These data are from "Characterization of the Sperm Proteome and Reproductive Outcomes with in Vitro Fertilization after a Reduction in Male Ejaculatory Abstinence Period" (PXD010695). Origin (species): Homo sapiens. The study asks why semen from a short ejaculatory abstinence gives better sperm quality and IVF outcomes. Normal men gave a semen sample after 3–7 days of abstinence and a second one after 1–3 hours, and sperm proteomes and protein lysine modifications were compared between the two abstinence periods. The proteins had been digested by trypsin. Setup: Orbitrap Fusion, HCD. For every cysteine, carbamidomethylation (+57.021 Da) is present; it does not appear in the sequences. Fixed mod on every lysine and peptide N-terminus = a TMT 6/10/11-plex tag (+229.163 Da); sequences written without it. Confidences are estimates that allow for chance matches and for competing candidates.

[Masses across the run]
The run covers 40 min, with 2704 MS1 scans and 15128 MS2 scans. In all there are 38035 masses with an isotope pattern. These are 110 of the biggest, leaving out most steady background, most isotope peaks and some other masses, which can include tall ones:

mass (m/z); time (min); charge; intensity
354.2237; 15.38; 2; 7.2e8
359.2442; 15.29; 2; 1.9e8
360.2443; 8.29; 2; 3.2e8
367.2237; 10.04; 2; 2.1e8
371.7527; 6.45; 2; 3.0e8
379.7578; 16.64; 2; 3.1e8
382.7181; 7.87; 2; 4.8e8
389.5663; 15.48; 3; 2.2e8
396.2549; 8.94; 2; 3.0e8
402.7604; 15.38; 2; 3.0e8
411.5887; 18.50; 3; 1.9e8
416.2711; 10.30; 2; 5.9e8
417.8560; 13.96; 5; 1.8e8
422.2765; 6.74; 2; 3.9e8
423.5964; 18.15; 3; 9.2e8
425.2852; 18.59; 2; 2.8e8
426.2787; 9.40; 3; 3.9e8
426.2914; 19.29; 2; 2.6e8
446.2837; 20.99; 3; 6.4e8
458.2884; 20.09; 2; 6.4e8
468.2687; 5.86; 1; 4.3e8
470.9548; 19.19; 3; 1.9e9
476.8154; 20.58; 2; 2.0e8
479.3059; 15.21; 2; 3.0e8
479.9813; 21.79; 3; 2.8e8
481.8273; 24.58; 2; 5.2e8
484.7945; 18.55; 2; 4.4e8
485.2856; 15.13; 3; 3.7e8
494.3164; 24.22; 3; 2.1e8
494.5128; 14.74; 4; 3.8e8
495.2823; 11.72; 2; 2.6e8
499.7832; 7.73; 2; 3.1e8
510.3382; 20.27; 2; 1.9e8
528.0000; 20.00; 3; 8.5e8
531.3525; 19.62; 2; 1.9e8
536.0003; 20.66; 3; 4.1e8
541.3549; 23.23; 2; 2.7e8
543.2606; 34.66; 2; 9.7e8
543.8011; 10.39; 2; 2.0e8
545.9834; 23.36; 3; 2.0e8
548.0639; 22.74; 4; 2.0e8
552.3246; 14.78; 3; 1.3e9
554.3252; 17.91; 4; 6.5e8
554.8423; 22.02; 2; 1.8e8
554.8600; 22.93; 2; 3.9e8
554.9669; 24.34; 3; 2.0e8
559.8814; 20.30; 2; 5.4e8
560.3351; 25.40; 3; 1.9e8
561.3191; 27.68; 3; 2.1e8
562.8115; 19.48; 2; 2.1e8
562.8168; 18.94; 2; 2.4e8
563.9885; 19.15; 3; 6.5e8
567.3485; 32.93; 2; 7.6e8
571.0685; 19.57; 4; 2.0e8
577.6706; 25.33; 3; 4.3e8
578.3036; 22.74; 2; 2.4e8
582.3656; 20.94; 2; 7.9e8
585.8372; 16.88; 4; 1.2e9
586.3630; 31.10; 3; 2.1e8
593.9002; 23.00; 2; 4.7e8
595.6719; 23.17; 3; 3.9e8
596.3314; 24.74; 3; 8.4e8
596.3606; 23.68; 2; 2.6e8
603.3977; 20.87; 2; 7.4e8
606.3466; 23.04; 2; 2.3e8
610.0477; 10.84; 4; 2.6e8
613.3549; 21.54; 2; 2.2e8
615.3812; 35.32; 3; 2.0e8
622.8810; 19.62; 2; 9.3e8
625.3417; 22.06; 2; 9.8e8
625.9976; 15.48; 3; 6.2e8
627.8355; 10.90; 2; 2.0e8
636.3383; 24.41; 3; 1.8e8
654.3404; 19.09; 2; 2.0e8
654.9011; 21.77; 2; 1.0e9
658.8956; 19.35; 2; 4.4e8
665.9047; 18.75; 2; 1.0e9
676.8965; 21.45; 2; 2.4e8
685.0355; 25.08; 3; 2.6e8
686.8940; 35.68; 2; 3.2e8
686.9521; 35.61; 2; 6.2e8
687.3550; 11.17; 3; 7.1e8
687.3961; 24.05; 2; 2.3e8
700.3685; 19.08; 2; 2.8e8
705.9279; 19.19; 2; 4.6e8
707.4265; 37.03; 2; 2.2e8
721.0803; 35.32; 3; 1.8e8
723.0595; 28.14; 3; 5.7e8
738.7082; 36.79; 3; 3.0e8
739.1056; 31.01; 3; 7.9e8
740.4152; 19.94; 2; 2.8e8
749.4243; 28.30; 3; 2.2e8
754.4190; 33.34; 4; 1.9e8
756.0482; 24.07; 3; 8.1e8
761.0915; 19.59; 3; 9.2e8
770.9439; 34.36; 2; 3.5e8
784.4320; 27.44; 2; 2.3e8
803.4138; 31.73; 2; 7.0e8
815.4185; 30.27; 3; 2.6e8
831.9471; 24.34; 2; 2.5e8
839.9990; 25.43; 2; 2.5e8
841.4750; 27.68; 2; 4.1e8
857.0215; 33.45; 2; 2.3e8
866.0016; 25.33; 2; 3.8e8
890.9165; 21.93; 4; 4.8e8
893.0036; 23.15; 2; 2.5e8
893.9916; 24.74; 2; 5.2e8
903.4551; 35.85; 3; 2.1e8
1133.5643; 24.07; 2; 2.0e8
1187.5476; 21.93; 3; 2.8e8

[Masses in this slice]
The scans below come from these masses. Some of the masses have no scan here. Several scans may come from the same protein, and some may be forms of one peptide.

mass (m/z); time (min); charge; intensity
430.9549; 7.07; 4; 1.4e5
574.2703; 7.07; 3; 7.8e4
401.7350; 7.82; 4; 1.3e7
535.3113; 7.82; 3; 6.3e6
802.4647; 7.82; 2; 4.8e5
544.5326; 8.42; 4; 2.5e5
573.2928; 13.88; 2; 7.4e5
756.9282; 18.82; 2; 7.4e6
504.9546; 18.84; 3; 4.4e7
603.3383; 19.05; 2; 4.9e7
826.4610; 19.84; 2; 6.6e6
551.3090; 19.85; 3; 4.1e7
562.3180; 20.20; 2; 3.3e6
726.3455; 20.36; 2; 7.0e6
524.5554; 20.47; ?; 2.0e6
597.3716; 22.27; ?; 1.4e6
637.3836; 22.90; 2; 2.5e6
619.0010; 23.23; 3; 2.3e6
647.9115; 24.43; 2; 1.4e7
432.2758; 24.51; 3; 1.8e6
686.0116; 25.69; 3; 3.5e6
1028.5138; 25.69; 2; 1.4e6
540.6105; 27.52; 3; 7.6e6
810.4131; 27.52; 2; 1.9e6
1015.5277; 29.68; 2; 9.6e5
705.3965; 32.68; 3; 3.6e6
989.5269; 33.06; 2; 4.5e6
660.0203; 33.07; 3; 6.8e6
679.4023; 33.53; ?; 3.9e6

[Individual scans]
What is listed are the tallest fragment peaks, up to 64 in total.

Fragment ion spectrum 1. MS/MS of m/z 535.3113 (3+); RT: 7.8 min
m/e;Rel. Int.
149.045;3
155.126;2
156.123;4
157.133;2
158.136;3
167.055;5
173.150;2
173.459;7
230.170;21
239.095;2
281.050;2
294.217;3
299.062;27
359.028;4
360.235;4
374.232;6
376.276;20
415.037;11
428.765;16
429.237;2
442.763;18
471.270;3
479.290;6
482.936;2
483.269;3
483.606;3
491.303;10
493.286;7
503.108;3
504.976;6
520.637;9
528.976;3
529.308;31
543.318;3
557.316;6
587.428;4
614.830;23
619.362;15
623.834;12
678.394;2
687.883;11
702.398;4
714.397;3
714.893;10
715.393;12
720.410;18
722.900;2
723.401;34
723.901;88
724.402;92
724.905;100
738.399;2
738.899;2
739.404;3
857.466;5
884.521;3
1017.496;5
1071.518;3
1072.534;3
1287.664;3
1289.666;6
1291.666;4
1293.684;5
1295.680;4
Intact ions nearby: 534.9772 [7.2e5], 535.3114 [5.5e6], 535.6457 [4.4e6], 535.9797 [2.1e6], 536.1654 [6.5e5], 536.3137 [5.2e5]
Possible peptides:
1. KCHTQDK - 99%
Assigned peaks:
376.276 y1
491.303 y2
619.362 y3
720.410 y4
857.466 y5
429.237 y5^2+
1017.496 y6
587.428 b1
294.217 b1^2+
374.232 b2^2+
884.521 b3
442.763 b3^2+
493.286 b4^2+
557.316 b5^2+
614.830 b6^2+
702.398 y4-H2O
529.308 parent-H2O^3+
230.170 intact tag

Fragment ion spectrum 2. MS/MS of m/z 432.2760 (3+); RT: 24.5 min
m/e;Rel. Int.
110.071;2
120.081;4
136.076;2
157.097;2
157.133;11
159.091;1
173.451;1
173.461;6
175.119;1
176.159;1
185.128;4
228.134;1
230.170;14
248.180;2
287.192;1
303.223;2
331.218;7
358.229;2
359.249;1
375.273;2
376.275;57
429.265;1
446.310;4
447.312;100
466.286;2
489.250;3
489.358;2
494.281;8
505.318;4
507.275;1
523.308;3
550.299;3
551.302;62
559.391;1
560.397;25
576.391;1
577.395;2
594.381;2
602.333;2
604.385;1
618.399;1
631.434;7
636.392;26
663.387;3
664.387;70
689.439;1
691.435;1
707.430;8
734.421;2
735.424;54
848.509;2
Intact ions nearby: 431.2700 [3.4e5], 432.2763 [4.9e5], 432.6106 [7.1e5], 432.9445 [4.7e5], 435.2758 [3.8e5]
Possible peptides:
1. TYGLALAK - 99%
Assigned peaks:
376.275 y1
447.312 y2
560.397 y3
631.434 y4
331.218 b1
494.281 b2
551.302 b3
664.387 b4
735.424 b5
848.509 b6
359.249 y1-NH3
303.223 a1
466.286 a2
523.308 a3
636.392 a4
707.430 a5
157.133 internal LA-CO
185.128 internal LA
136.076 imm. Y
230.170 intact tag

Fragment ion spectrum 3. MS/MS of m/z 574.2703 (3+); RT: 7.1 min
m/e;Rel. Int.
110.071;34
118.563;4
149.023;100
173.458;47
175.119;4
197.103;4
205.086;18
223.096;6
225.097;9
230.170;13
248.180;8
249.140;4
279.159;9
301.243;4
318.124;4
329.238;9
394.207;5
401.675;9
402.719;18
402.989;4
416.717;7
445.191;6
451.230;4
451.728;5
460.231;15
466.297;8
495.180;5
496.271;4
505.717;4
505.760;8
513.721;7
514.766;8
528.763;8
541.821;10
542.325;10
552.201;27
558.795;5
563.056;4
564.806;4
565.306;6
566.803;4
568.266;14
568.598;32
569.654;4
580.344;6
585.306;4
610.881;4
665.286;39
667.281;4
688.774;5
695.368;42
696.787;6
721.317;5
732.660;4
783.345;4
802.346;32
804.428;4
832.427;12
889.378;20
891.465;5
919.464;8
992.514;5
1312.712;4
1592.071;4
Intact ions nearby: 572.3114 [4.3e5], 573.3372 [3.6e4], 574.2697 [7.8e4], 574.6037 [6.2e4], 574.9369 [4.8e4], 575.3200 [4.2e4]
Possible peptides:
1. VHNDHSHLGCCR - 99%
Assigned peaks:
175.119 y1
495.180 y3
552.201 y4
665.286 y5
802.346 y6
401.675 y6^2+
889.378 y7
445.191 y7^2+
513.721 y8^2+
696.787 y11^2+
329.238 b1
466.297 b2
580.344 b3
695.368 b4
832.427 b5
416.717 b5^2+
919.464 b6
460.231 b6^2+
528.763 b7^2+
585.306 b8^2+
318.124 y2-NH3
451.230 b6-H2O^2+
301.243 a1
804.428 a5
891.465 a6
568.266 parent-H2O^3+
568.598 parent-NH3^3+
197.103 internal HS-CO
225.097 internal HS
110.071 imm. H
230.170 intact tag

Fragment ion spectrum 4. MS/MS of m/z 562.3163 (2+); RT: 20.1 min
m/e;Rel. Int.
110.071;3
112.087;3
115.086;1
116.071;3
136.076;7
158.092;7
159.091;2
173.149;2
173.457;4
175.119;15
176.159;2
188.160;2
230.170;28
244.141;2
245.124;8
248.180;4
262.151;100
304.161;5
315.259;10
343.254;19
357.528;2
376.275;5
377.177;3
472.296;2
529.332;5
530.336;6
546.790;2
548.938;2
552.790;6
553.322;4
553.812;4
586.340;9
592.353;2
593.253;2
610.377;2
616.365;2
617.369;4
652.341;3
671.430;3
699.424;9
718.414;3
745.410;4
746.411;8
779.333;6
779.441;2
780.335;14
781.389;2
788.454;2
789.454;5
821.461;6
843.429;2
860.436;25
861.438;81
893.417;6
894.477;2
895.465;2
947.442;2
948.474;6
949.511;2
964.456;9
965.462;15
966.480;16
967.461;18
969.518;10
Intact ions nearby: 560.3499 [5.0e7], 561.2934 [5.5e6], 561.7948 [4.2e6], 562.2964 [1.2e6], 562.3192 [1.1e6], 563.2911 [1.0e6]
Possible peptides:
1. IENIYSR - 90%
Assigned peaks:
175.119 y1
262.151 y2
652.341 y5
781.389 y6
343.254 b1
472.296 b2
586.340 b3
699.424 b4
949.511 b6
158.092 y1-NH3
244.141 y2-H2O
245.124 y2-NH3
315.259 a1
671.430 a4
112.087 imm. R-NH3
136.076 imm. Y
230.170 intact tag
Apparently also in the isolation window: IWSEDSR, charge 2, m/z 561.29; its peaks: y3 377.177, b2 529.332, y5 593.253, b3 616.365, b4 745.410, y6 779.333, b5 860.436

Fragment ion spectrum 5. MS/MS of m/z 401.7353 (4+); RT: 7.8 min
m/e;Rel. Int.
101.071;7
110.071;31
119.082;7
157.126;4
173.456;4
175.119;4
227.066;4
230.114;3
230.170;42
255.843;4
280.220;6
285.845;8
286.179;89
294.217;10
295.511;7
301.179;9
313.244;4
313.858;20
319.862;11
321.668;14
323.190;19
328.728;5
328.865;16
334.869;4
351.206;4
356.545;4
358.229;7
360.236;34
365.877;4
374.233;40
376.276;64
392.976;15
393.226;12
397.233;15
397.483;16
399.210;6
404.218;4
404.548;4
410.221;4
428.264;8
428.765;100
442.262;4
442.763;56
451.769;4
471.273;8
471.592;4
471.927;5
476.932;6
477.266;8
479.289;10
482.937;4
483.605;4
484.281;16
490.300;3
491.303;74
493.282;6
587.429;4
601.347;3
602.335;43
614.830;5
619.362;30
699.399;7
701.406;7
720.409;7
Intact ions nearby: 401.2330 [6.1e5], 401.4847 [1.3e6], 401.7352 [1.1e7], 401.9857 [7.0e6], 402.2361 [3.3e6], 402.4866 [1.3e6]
Same neutral mass as scan 1, at another charge and at about the same time. The peaks in common include that scan's b2^2+, b3^2+, b4^2+, b6^2+, y1, y2, y3 and y4.
Possible peptides:
1. KCHTQDK - 99%
Assigned peaks:
376.276 y1
491.303 y2
619.362 y3
720.409 y4
587.429 b1
294.217 b1^2+
374.233 b2^2+
442.763 b3^2+
295.511 b3^3+
493.282 b4^2+
614.830 b6^2+
410.221 b6^3+
601.347 y3-H2O
602.335 y3-NH3
301.179 y3-H2O^2+
484.281 b4-H2O^2+
397.233 parent-H2O^4+
397.483 parent-NH3^4+
230.114 internal TQ
101.071 imm. Q
110.071 imm. H
230.170 intact tag

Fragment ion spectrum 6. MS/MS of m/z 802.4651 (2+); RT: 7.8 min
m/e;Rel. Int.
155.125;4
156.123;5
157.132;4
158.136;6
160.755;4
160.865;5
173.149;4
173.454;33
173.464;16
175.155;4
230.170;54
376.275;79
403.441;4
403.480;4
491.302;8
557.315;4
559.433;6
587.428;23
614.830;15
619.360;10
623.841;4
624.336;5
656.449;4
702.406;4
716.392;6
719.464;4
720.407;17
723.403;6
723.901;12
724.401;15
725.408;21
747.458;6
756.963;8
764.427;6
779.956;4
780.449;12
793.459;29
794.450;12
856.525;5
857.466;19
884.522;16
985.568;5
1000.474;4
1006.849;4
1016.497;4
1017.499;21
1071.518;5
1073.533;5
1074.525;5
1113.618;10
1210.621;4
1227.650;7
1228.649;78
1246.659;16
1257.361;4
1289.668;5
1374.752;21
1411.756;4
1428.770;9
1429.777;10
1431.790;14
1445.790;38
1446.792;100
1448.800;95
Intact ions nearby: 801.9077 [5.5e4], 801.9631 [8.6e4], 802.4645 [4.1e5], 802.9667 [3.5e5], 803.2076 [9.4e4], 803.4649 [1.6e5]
The same neutral mass as scan 5, at another charge and at about the same time. Recurring here: that scan's b1, b6^2+, y1, y2, y3 and y4.
Possible peptides:
1. KCHTQDK - 99%
Assigned peaks:
376.275 y1
491.302 y2
619.360 y3
720.407 y4
857.466 y5
1017.499 y6
587.428 b1
747.458 b2
884.522 b3
985.568 b4
1113.618 b5
557.315 b5^2+
1228.649 b6
614.830 b6^2+
1000.474 y6-NH3
559.433 a1
719.464 a2
856.525 a3
793.459 parent-H2O^2+
230.170 intact tag

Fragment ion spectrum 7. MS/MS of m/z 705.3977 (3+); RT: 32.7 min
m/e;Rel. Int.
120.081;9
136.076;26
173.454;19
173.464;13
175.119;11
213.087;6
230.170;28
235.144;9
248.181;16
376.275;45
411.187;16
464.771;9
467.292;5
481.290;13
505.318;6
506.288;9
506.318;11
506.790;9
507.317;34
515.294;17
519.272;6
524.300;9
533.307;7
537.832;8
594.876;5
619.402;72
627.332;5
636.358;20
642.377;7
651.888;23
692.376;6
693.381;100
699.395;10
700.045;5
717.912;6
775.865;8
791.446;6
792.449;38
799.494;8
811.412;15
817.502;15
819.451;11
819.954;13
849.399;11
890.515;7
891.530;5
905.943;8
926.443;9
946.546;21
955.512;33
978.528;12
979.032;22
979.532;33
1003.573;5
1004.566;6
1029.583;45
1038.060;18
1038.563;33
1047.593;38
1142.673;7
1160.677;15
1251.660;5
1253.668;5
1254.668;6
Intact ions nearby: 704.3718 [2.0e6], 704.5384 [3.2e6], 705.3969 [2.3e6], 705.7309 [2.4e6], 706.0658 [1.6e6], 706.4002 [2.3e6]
Possible peptides:
1. GKTSELLDMFGISTR selected as M+1 - 85%
Assigned peaks:
175.119 y1
533.307 y5
811.412 y7
926.443 y8
481.290 b5^2+
537.832 b6^2+
651.888 b8^2+
819.451 b11^2+
515.294 y5-H2O
699.395 parent-NH3^3+
120.081 imm. F
230.170 intact tag
819.954 b11^2+ iso1

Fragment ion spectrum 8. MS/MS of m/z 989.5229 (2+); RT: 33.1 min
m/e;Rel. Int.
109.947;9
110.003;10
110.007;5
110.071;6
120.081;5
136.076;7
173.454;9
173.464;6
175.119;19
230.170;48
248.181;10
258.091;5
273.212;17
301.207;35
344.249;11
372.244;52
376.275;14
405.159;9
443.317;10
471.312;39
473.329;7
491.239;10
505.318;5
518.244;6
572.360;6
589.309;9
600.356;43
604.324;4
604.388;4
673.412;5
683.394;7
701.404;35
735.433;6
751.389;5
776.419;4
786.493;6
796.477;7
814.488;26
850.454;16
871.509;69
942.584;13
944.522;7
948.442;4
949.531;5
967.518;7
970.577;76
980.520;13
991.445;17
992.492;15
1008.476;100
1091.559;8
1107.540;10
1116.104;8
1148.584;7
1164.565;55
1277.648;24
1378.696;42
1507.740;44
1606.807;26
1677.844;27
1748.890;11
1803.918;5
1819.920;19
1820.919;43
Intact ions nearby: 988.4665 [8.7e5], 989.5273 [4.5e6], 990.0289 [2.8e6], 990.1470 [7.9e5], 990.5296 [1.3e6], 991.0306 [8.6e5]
Possible peptides:
1. AAVETLGVPCFLGGMAR - 99%
Assigned peaks:
175.119 y1
491.239 y5
604.324 y6
751.389 y7
1008.476 y9
1107.540 y10
1164.565 y11
1277.648 y12
1378.696 y13
1507.740 y14
1606.807 y15
1677.844 y16
301.207 b1
372.244 b2
471.312 b3
600.356 b4
701.404 b5
814.488 b6
871.509 b7
970.577 b8
1803.918 b16
991.445 y9-NH3
683.394 b5-H2O
796.477 b6-H2O
273.212 a1
344.249 a2
443.317 a3
572.360 a4
673.412 a5
786.493 a6
942.584 a8
980.520 parent-H2O^2+
258.091 internal PC
405.159 internal PCF
518.244 internal PCFL
120.081 imm. F
230.170 intact tag

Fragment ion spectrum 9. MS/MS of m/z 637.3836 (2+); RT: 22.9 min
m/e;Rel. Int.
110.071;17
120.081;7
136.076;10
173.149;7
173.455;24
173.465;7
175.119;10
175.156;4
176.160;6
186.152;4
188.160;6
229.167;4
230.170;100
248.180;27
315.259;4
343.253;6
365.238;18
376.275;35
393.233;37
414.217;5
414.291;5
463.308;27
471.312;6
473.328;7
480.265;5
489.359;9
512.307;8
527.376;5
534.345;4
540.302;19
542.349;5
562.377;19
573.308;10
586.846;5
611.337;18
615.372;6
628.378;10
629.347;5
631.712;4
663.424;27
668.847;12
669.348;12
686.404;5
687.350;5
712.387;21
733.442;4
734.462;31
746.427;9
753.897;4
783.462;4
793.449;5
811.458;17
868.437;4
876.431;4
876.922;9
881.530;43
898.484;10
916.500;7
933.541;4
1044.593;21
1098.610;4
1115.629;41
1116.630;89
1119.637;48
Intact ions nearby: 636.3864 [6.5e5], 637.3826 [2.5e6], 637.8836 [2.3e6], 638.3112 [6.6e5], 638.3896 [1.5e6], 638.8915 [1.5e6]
Possible peptides:
1. YFATVSK - 99%
Assigned peaks:
376.275 y1
463.308 y2
562.377 y3
663.424 y4
734.462 y5
881.530 y6
393.233 b1
540.302 b2
611.337 b3
712.387 b4
811.458 b5
898.484 b6
793.449 b5-H2O
365.238 a1
512.307 a2
783.462 a5
628.378 parent-H2O^2+
120.081 imm. F
136.076 imm. Y
230.170 intact tag

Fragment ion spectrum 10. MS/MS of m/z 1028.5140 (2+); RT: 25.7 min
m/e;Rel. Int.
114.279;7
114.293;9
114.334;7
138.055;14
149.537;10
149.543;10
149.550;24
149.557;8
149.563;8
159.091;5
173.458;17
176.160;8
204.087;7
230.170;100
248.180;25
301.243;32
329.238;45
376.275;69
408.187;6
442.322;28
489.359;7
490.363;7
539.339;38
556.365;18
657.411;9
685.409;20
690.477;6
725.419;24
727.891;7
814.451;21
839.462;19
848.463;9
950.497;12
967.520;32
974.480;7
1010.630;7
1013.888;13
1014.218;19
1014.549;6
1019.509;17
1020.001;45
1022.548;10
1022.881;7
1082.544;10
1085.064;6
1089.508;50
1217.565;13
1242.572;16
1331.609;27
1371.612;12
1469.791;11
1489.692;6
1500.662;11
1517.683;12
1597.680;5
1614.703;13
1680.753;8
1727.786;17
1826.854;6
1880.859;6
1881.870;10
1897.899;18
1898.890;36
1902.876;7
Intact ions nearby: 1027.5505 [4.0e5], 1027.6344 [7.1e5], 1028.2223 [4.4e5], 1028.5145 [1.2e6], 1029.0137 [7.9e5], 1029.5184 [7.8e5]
Possible peptides:
1. VLNEECDQNWYK - 99%
Assigned peaks:
376.275 y1
539.339 y2
725.419 y3
839.462 y4
967.520 y5
1082.544 y6
1242.572 y7
1371.612 y8
1500.662 y9
1614.703 y10
1727.786 y11
329.238 b1
442.322 b2
556.365 b3
685.409 b4
814.451 b5
974.480 b6
1089.508 b7
1217.565 b8
1331.609 b9
1517.683 b10
1680.753 b11
950.497 y5-NH3
1597.680 y10-NH3
301.243 a1
657.411 a4
1489.692 a10
1019.509 parent-H2O^2+
1020.001 parent-NH3^2+
159.091 imm. W
230.170 intact tag

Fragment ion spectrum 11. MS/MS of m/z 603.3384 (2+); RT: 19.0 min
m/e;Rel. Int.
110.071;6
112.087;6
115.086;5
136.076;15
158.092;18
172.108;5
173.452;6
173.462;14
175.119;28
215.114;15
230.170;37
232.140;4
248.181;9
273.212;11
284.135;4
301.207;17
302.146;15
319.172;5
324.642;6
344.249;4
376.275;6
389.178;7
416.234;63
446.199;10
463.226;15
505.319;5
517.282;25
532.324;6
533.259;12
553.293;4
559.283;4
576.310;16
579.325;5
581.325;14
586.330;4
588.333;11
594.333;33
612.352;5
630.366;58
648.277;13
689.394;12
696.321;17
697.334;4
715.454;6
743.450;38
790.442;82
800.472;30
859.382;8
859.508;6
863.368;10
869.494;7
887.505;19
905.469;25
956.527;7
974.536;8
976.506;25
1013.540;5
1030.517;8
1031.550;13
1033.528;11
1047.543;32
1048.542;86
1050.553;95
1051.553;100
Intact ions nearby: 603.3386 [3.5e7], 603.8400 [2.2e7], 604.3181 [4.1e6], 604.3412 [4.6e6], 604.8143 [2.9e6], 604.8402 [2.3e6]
Possible peptides:
1. ADTLLGSSGR - 99%
Assigned peaks:
175.119 y1
232.140 y2
319.172 y3
463.226 y5
576.310 y6
689.394 y7
790.442 y8
905.469 y9
301.207 b1
416.234 b2
517.282 b3
630.366 b4
743.450 b5
800.472 b6
887.505 b7
974.536 b8
1031.550 b9
158.092 y1-NH3
215.114 y2-NH3
302.146 y3-NH3
389.178 y4-NH3
446.199 y5-NH3
559.283 y6-NH3
612.352 b4-H2O
869.494 b7-H2O
956.527 b8-H2O
1013.540 b9-H2O
273.212 a1
715.454 a5
859.508 a7
594.333 parent-H2O^2+
112.087 imm. R-NH3
230.170 intact tag

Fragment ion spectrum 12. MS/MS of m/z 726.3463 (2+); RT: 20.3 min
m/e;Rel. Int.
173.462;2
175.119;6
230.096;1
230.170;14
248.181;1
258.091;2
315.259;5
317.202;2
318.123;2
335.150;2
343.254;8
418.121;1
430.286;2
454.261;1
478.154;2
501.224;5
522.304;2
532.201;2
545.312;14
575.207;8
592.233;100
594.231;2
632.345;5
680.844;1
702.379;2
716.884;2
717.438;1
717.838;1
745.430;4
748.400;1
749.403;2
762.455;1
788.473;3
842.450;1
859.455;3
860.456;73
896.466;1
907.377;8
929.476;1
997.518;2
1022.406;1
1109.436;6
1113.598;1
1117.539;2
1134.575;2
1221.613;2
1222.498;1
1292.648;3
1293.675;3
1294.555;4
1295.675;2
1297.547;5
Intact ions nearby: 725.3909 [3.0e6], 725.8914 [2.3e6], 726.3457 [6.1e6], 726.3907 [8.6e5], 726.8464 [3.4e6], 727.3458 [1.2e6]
Possible peptides:
1. ISDSLDPCCR - 99%
Assigned peaks:
175.119 y1
335.150 y2
592.233 y4
907.377 y7
1022.406 y8
1109.436 y9
343.254 b1
430.286 b2
545.312 b3
632.345 b4
745.430 b5
860.456 b6
1117.539 b8
318.123 y2-NH3
478.154 y3-NH3
575.207 y4-NH3
842.450 b6-H2O
315.259 a1
717.438 a5
717.838 parent-NH3^2+
230.096 internal PC-CO
258.091 internal PC
418.121 internal PCC
230.170 intact tag

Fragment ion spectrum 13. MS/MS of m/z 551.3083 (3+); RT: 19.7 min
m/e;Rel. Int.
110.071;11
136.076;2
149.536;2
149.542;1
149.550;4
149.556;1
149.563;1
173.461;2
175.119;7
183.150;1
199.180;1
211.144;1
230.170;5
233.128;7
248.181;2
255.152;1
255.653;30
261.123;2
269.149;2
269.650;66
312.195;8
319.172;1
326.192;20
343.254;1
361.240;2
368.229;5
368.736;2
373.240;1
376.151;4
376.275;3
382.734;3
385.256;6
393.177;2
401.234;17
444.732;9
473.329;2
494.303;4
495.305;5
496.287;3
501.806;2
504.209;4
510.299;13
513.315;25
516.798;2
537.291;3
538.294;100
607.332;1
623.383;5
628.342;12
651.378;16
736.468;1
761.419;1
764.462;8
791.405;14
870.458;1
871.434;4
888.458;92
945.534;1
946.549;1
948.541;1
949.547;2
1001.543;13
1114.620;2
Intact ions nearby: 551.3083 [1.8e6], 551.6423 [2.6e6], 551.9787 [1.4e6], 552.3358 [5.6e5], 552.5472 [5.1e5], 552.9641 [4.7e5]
Possible peptides:
1. GGGHILPYDQPLR - 99%
Assigned peaks:
175.119 y1
385.256 y3
513.315 y4
628.342 y5
791.405 y6
888.458 y7
444.732 y7^2+
1001.543 y8
1114.620 y9
401.234 b3
538.294 b4
269.650 b4^2+
651.378 b5
326.192 b5^2+
764.462 b6
382.734 b6^2+
368.229 y3-NH3
495.305 y4-H2O
496.287 y4-NH3
871.434 y7-NH3
373.240 a3
510.299 a4
623.383 a5
736.468 a6
183.150 internal LP-CO
211.144 internal LP
233.128 internal PY-CO
261.123 internal PY
376.151 internal PYD
504.209 internal PYDQ
110.071 imm. H
136.076 imm. Y
230.170 intact tag

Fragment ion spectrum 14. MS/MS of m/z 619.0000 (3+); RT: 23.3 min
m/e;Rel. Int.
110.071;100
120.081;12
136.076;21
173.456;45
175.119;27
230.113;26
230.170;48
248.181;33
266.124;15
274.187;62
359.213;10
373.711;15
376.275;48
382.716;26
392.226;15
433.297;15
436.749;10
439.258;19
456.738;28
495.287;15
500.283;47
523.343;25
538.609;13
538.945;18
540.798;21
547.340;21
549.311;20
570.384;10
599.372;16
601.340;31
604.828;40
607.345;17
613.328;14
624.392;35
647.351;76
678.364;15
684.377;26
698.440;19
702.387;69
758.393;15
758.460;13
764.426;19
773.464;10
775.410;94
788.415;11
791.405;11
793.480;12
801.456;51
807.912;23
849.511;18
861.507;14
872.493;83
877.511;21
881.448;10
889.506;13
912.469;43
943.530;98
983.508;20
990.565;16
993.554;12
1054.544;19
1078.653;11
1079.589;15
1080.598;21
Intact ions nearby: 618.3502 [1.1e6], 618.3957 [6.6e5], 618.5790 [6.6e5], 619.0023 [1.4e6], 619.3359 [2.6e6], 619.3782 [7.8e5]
Possible peptides:
1. ELETVAAHQFPEVR - 99%
Assigned peaks:
175.119 y1
274.187 y2
500.283 y4
647.351 y5
775.410 y6
912.469 y7
456.738 y7^2+
983.508 y8
1054.544 y9
359.213 b1
601.340 b3
702.387 b4
801.456 b5
872.493 b6
943.530 b7
1080.598 b8
540.798 b8^2+
604.828 b9^2+
678.364 b10^2+
791.405 b12^2+
684.377 b4-H2O
773.464 a5
613.328 parent-NH3^3+
266.124 internal HQ
110.071 imm. H
120.081 imm. F
230.170 intact tag

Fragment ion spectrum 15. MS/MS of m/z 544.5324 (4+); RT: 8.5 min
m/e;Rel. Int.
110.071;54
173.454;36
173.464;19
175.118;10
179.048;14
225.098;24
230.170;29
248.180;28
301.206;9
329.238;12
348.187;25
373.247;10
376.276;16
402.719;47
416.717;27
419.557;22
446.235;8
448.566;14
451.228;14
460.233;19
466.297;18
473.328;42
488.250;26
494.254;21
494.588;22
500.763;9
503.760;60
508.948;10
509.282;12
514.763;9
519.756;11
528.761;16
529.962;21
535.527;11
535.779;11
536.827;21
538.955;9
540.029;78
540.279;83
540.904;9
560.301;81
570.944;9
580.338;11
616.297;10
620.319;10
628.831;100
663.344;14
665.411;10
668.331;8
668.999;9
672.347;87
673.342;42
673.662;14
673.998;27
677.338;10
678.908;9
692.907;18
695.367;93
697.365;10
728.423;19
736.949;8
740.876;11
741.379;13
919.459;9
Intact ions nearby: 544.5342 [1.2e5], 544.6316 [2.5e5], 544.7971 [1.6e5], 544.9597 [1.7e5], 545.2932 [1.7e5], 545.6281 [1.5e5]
Compared with scan 3, this peptide measures about 454.31 Da heavier. Recurring here: that scan's b1, b2, b3, b4, b5^2+, b6, b6^2+ and b7^2+. Moved by the same mass, divided by the ion's charge: scan 3's y6^2+ to 628.831 (y8^2+ here), y7^2+ to 672.347 (y9^2+ here), y8^2+ to 740.876 (y10^2+ here).
Possible peptides:
1. VHNDHSHLGCCRPK - 99%
Assigned peaks:
376.276 y1
473.328 y2
503.760 y6^2+
560.301 y7^2+
628.831 y8^2+
419.557 y8^3+
672.347 y9^2+
448.566 y9^3+
740.876 y10^2+
494.254 y10^3+
616.297 y13^3+
329.238 b1
466.297 b2
580.338 b3
695.367 b4
348.187 b4^2+
416.717 b5^2+
919.459 b6
460.233 b6^2+
528.761 b7^2+
620.319 y8-NH3^2+
663.344 y9-H2O^2+
451.228 b6-H2O^2+
519.756 b7-H2O^2+
540.029 parent-H2O^4+
540.279 parent-NH3^4+
225.098 internal HS
110.071 imm. H
230.170 intact tag
494.588 y10^3+ iso1
741.379 y10^2+ iso1

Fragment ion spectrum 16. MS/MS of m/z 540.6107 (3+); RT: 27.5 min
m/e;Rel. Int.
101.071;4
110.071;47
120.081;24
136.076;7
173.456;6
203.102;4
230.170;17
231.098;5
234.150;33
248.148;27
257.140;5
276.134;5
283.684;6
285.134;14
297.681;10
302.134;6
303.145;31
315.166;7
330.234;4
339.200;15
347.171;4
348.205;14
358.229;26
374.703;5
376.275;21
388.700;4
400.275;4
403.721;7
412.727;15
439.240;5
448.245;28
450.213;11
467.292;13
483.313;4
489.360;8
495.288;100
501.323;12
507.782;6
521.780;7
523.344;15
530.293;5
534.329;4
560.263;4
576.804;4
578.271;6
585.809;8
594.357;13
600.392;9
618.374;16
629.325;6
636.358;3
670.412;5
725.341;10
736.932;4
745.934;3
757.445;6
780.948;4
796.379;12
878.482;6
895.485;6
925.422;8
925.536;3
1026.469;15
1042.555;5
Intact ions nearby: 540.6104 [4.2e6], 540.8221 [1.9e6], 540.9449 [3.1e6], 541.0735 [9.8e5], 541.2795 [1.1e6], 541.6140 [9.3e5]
Possible peptides:
1. QHVTEAFQFHF - 99%
Assigned peaks:
303.145 y2
450.213 y3
578.271 y4
725.341 y5
796.379 y6
925.422 y7
1026.469 y8
358.229 b1
495.288 b2
248.148 b2^2+
594.357 b3
297.681 b3^2+
348.205 b4^2+
412.727 b5^2+
895.485 b6
448.245 b6^2+
1042.555 b7
521.780 b7^2+
585.809 b8^2+
285.134 y2-H2O
560.263 y4-H2O
339.200 b4-H2O^2+
403.721 b5-H2O^2+
439.240 b6-H2O^2+
576.804 b8-H2O^2+
330.234 a1
467.292 a2
203.102 internal TE-CO
231.098 internal TE
276.134 internal FQ
302.134 internal TEA
347.171 internal AFQ
101.071 imm. Q
110.071 imm. H
120.081 imm. F
230.170 intact tag

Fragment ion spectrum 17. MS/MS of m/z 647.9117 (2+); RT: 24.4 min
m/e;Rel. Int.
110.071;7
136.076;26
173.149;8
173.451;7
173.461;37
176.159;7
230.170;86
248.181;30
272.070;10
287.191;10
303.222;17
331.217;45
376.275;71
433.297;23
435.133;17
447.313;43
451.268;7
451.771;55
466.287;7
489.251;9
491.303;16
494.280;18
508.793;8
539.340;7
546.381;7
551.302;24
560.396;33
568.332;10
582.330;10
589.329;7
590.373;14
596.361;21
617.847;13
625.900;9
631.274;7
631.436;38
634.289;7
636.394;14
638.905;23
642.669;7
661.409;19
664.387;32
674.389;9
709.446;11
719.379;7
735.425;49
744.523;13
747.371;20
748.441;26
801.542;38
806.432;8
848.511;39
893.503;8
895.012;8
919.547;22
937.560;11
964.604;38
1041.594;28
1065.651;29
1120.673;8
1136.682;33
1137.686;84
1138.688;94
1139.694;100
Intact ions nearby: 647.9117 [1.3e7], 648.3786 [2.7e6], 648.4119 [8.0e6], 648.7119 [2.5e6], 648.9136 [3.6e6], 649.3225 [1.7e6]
The same neutral mass as scan 2, at another charge and at about the same time. Recurring here: scan 2's b3, b4, b5, b6, y1, y2, y3 and y4.
Possible peptides:
1. TYGLALAK - 99%
Assigned peaks:
376.275 y1
447.313 y2
560.396 y3
631.436 y4
744.523 y5
801.542 y6
964.604 y7
331.217 b1
494.280 b2
551.302 b3
664.387 b4
735.425 b5
848.511 b6
919.547 b7
303.222 a1
466.287 a2
636.394 a4
638.905 parent-H2O^2+
136.076 imm. Y
230.170 intact tag

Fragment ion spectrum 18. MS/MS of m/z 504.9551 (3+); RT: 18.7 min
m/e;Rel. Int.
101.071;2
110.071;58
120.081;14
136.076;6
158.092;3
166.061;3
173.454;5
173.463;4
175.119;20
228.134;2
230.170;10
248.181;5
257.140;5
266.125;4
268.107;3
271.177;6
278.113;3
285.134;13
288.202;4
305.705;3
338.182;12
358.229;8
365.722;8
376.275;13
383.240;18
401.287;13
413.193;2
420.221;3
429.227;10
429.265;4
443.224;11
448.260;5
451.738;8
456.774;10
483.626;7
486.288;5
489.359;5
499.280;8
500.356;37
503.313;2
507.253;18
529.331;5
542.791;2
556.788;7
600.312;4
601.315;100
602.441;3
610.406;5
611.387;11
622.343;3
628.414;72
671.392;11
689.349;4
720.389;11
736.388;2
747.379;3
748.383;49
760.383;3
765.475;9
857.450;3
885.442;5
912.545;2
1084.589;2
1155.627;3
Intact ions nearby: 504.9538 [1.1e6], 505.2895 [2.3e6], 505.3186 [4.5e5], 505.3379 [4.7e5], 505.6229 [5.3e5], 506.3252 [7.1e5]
Possible peptides:
1. QAGDFHQVIIR - 99%
Assigned peaks:
175.119 y1
288.202 y2
401.287 y3
500.356 y4
628.414 y5
765.475 y6
383.240 y6^2+
912.545 y7
456.774 y7^2+
1084.589 y9
1155.627 y10
358.229 b1
429.265 b2
486.288 b3
601.315 b4
748.383 b5
885.442 b6
443.224 b6^2+
507.253 b7^2+
556.788 b8^2+
158.092 y1-NH3
271.177 y2-NH3
611.387 y5-NH3
448.260 y7-NH3^2+
720.389 a5
857.450 a6
499.280 parent-NH3^3+
228.134 internal QV
257.140 internal FH-CO
266.125 internal HQ
285.134 internal FH
413.193 internal FHQ
101.071 imm. Q
110.071 imm. H
120.081 imm. F
230.170 intact tag

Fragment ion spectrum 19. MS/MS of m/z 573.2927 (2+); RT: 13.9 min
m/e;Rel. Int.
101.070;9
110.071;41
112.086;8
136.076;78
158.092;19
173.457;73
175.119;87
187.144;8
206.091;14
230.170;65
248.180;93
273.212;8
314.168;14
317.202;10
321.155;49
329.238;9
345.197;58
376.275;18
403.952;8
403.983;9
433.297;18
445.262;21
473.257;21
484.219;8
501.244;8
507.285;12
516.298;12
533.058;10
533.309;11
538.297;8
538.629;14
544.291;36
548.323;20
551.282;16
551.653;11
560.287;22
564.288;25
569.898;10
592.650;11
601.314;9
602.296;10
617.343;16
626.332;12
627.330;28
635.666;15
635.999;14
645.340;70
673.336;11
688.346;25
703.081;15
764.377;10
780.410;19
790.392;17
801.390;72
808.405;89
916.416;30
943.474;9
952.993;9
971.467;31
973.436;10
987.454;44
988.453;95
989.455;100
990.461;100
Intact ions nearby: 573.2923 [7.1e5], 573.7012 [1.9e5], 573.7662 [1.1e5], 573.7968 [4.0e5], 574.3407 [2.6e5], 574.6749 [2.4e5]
Possible peptides:
1. DQATYYR - 99%
Assigned peaks:
175.119 y1
501.244 y3
602.296 y4
673.336 y5
801.390 y6
345.197 b1
473.257 b2
544.291 b3
645.340 b4
808.405 b5
971.467 b6
158.092 y1-NH3
321.155 y2-NH3
484.219 y3-NH3
627.330 b4-H2O
790.392 b5-H2O
317.202 a1
445.262 a2
516.298 a3
617.343 a4
780.410 a5
943.474 a6
564.288 parent-H2O^2+
101.070 imm. Q
112.086 imm. R-NH3
136.076 imm. Y
230.170 intact tag

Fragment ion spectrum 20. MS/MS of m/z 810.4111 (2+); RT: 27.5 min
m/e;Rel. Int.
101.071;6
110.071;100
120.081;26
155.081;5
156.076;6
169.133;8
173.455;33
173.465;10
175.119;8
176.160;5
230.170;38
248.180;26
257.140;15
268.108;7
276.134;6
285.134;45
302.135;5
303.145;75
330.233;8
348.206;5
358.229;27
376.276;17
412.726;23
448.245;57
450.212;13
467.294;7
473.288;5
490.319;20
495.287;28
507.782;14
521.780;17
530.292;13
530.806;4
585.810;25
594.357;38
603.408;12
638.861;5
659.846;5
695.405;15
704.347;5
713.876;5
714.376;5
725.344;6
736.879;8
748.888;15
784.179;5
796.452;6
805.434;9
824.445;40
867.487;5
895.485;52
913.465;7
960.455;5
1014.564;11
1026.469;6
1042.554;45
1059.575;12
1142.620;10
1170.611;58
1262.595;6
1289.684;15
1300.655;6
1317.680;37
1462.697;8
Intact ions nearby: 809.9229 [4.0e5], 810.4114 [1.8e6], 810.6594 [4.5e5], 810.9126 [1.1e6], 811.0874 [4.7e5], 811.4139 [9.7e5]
Same neutral mass as scan 16, in a different charge state and at about the same time. The peaks in common include that scan's b6^2+, b7, b7^2+, b8^2+, y2, y3, y5 and y8.
Possible peptides:
1. QHVTEAFQFHF - 99%
Assigned peaks:
303.145 y2
450.212 y3
725.344 y5
1026.469 y8
1262.595 y10
358.229 b1
495.287 b2
594.357 b3
695.405 b4
824.445 b5
412.726 b5^2+
895.485 b6
448.245 b6^2+
1042.554 b7
521.780 b7^2+
1170.611 b8
585.810 b8^2+
1317.680 b9
285.134 y2-H2O
1300.655 b9-NH3
330.233 a1
467.294 a2
796.452 a5
867.487 a6
1014.564 a7
1142.620 a8
1289.684 a9
276.134 internal FQ
302.135 internal TEA
101.071 imm. Q
110.071 imm. H
120.081 imm. F
230.170 intact tag

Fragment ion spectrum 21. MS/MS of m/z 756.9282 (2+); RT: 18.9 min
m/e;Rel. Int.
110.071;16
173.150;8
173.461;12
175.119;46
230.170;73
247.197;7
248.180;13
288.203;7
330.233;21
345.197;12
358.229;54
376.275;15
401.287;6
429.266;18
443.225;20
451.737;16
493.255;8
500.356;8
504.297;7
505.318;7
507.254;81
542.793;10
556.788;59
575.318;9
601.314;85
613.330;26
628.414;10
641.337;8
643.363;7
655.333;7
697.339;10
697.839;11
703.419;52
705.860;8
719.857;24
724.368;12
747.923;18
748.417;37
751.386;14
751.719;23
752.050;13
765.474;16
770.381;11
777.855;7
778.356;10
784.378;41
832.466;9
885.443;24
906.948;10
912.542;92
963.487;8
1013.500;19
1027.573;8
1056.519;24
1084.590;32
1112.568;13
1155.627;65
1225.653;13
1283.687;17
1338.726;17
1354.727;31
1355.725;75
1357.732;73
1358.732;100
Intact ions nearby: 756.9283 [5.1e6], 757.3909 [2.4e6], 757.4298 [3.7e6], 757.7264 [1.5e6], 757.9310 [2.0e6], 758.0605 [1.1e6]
The same neutral mass as scan 18, in a different charge state and at about the same time. Shared peaks include that scan's y2, y3, y4, y5, y6, y7, y9 and y10.
Possible peptides:
1. QAGDFHQVIIR - 99%
Assigned peaks:
175.119 y1
288.203 y2
401.287 y3
500.356 y4
628.414 y5
765.474 y6
912.542 y7
1027.573 y8
1084.590 y9
1155.627 y10
358.229 b1
429.266 b2
601.314 b4
885.443 b6
443.225 b6^2+
1013.500 b7
507.254 b7^2+
1112.568 b8
556.788 b8^2+
1225.653 b9
613.330 b9^2+
1338.726 b10
330.233 a1
747.923 parent-H2O^2+
748.417 parent-NH3^2+
110.071 imm. H
230.170 intact tag

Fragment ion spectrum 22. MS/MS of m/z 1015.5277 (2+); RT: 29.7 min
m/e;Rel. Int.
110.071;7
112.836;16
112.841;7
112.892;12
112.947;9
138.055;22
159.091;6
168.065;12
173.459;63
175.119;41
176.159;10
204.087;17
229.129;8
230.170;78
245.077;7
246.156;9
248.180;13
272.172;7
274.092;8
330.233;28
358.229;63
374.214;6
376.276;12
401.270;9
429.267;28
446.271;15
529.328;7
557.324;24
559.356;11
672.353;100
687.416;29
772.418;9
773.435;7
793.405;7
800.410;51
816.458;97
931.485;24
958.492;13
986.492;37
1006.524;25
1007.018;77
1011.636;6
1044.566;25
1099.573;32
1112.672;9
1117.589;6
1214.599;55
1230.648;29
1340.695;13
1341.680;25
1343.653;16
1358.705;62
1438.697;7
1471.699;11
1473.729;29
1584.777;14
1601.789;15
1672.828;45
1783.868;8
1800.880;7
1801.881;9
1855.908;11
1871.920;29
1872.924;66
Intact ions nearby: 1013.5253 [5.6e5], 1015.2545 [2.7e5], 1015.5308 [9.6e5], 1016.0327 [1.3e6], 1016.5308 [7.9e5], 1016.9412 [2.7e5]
Possible peptides:
1. QAQDQWLDEQLSIAR - 99%
Assigned peaks:
175.119 y1
246.156 y2
446.271 y4
559.356 y5
687.416 y6
816.458 y7
931.485 y8
1044.566 y9
1230.648 y10
1358.705 y11
1473.729 y12
1601.789 y13
1672.828 y14
358.229 b1
429.267 b2
557.324 b3
672.353 b4
800.410 b5
986.492 b6
1099.573 b7
1214.599 b8
1343.653 b9
1471.699 b10
1584.777 b11
229.129 y2-NH3
1340.695 y11-H2O
1341.680 y11-NH3
330.233 a1
401.270 a2
529.328 a3
772.418 a5
958.492 a6
1006.524 parent-H2O^2+
1007.018 parent-NH3^2+
245.077 internal DE
159.091 imm. W
230.170 intact tag

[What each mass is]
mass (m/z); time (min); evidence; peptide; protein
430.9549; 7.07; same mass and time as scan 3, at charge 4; VHNDHSHLGCCR; SPATA6
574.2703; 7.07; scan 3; VHNDHSHLGCCR; SPATA6
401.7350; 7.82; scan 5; KCHTQDK; SPATA6
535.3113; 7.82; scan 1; KCHTQDK; SPATA6
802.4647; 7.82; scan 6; KCHTQDK; SPATA6
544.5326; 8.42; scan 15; VHNDHSHLGCCRPK; SPATA6
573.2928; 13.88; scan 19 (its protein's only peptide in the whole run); DQATYYR; GLIPR1L2 (rests on one peptide)
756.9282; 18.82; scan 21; QAGDFHQVIIR; CPVL
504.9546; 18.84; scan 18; QAGDFHQVIIR; CPVL
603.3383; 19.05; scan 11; ADTLLGSSGR; SPATA6
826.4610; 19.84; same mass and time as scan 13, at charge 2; GGGHILPYDQPLR; CPVL
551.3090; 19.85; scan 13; GGGHILPYDQPLR; CPVL
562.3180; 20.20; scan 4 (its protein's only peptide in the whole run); IENIYSR; IFNAR1 (rests on one peptide)
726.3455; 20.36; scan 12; ISDSLDPCCR; PHGDH
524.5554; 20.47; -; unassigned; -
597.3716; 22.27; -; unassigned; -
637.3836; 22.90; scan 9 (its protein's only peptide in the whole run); YFATVSK; MYO5C (rests on one peptide)
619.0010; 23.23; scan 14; ELETVAAHQFPEVR; NCLN
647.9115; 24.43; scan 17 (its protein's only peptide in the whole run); TYGLALAK; TKTL2 (rests on one peptide)
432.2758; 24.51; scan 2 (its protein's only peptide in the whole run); TYGLALAK; TKTL2 (rests on one peptide)
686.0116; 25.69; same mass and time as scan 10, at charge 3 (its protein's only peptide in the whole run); VLNEECDQNWYK; GRB2 (rests on one peptide)
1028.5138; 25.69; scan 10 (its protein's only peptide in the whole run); VLNEECDQNWYK; GRB2 (rests on one peptide)
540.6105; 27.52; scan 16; QHVTEAFQFHF; PHGDH
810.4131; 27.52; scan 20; QHVTEAFQFHF; PHGDH
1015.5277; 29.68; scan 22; QAQDQWLDEQLSIAR; CPPED1
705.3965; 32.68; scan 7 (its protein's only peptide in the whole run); GKTSELLDMFGISTR selected as M+1; TKTL2 (rests on one peptide)
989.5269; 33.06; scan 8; AAVETLGVPCFLGGMAR; ILVBL
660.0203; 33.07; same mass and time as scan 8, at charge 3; AAVETLGVPCFLGGMAR; ILVBL
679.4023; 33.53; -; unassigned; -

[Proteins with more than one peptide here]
- Scans 1, 3, 5, 6, 11 and 15: 4 peptides of Spermatogenesis-associated protein 6 (SPATA6, Q9NWH7). These scans cover residues 158-164, 268-277 and 287-300 of its 488 residues.
- Scans 2, 7 and 17: 2 peptides of Transketolase-like protein 2 (TKTL2, Q9H0I9). These scans cover residues 324-331 and 600-614 of its 626 residues.
- Scans 12, 16 and 20: 2 peptides of D-3-phosphoglycerate dehydrogenase (PHGDH, O43175). These scans cover residues 11-20 and 523-533 of its 533 residues.
- Scans 13, 18 and 21: 2 peptides of Probable serine carboxypeptidase CPVL (CPVL, Q9H3G5). These scans cover residues 434-457 of its 476 residues.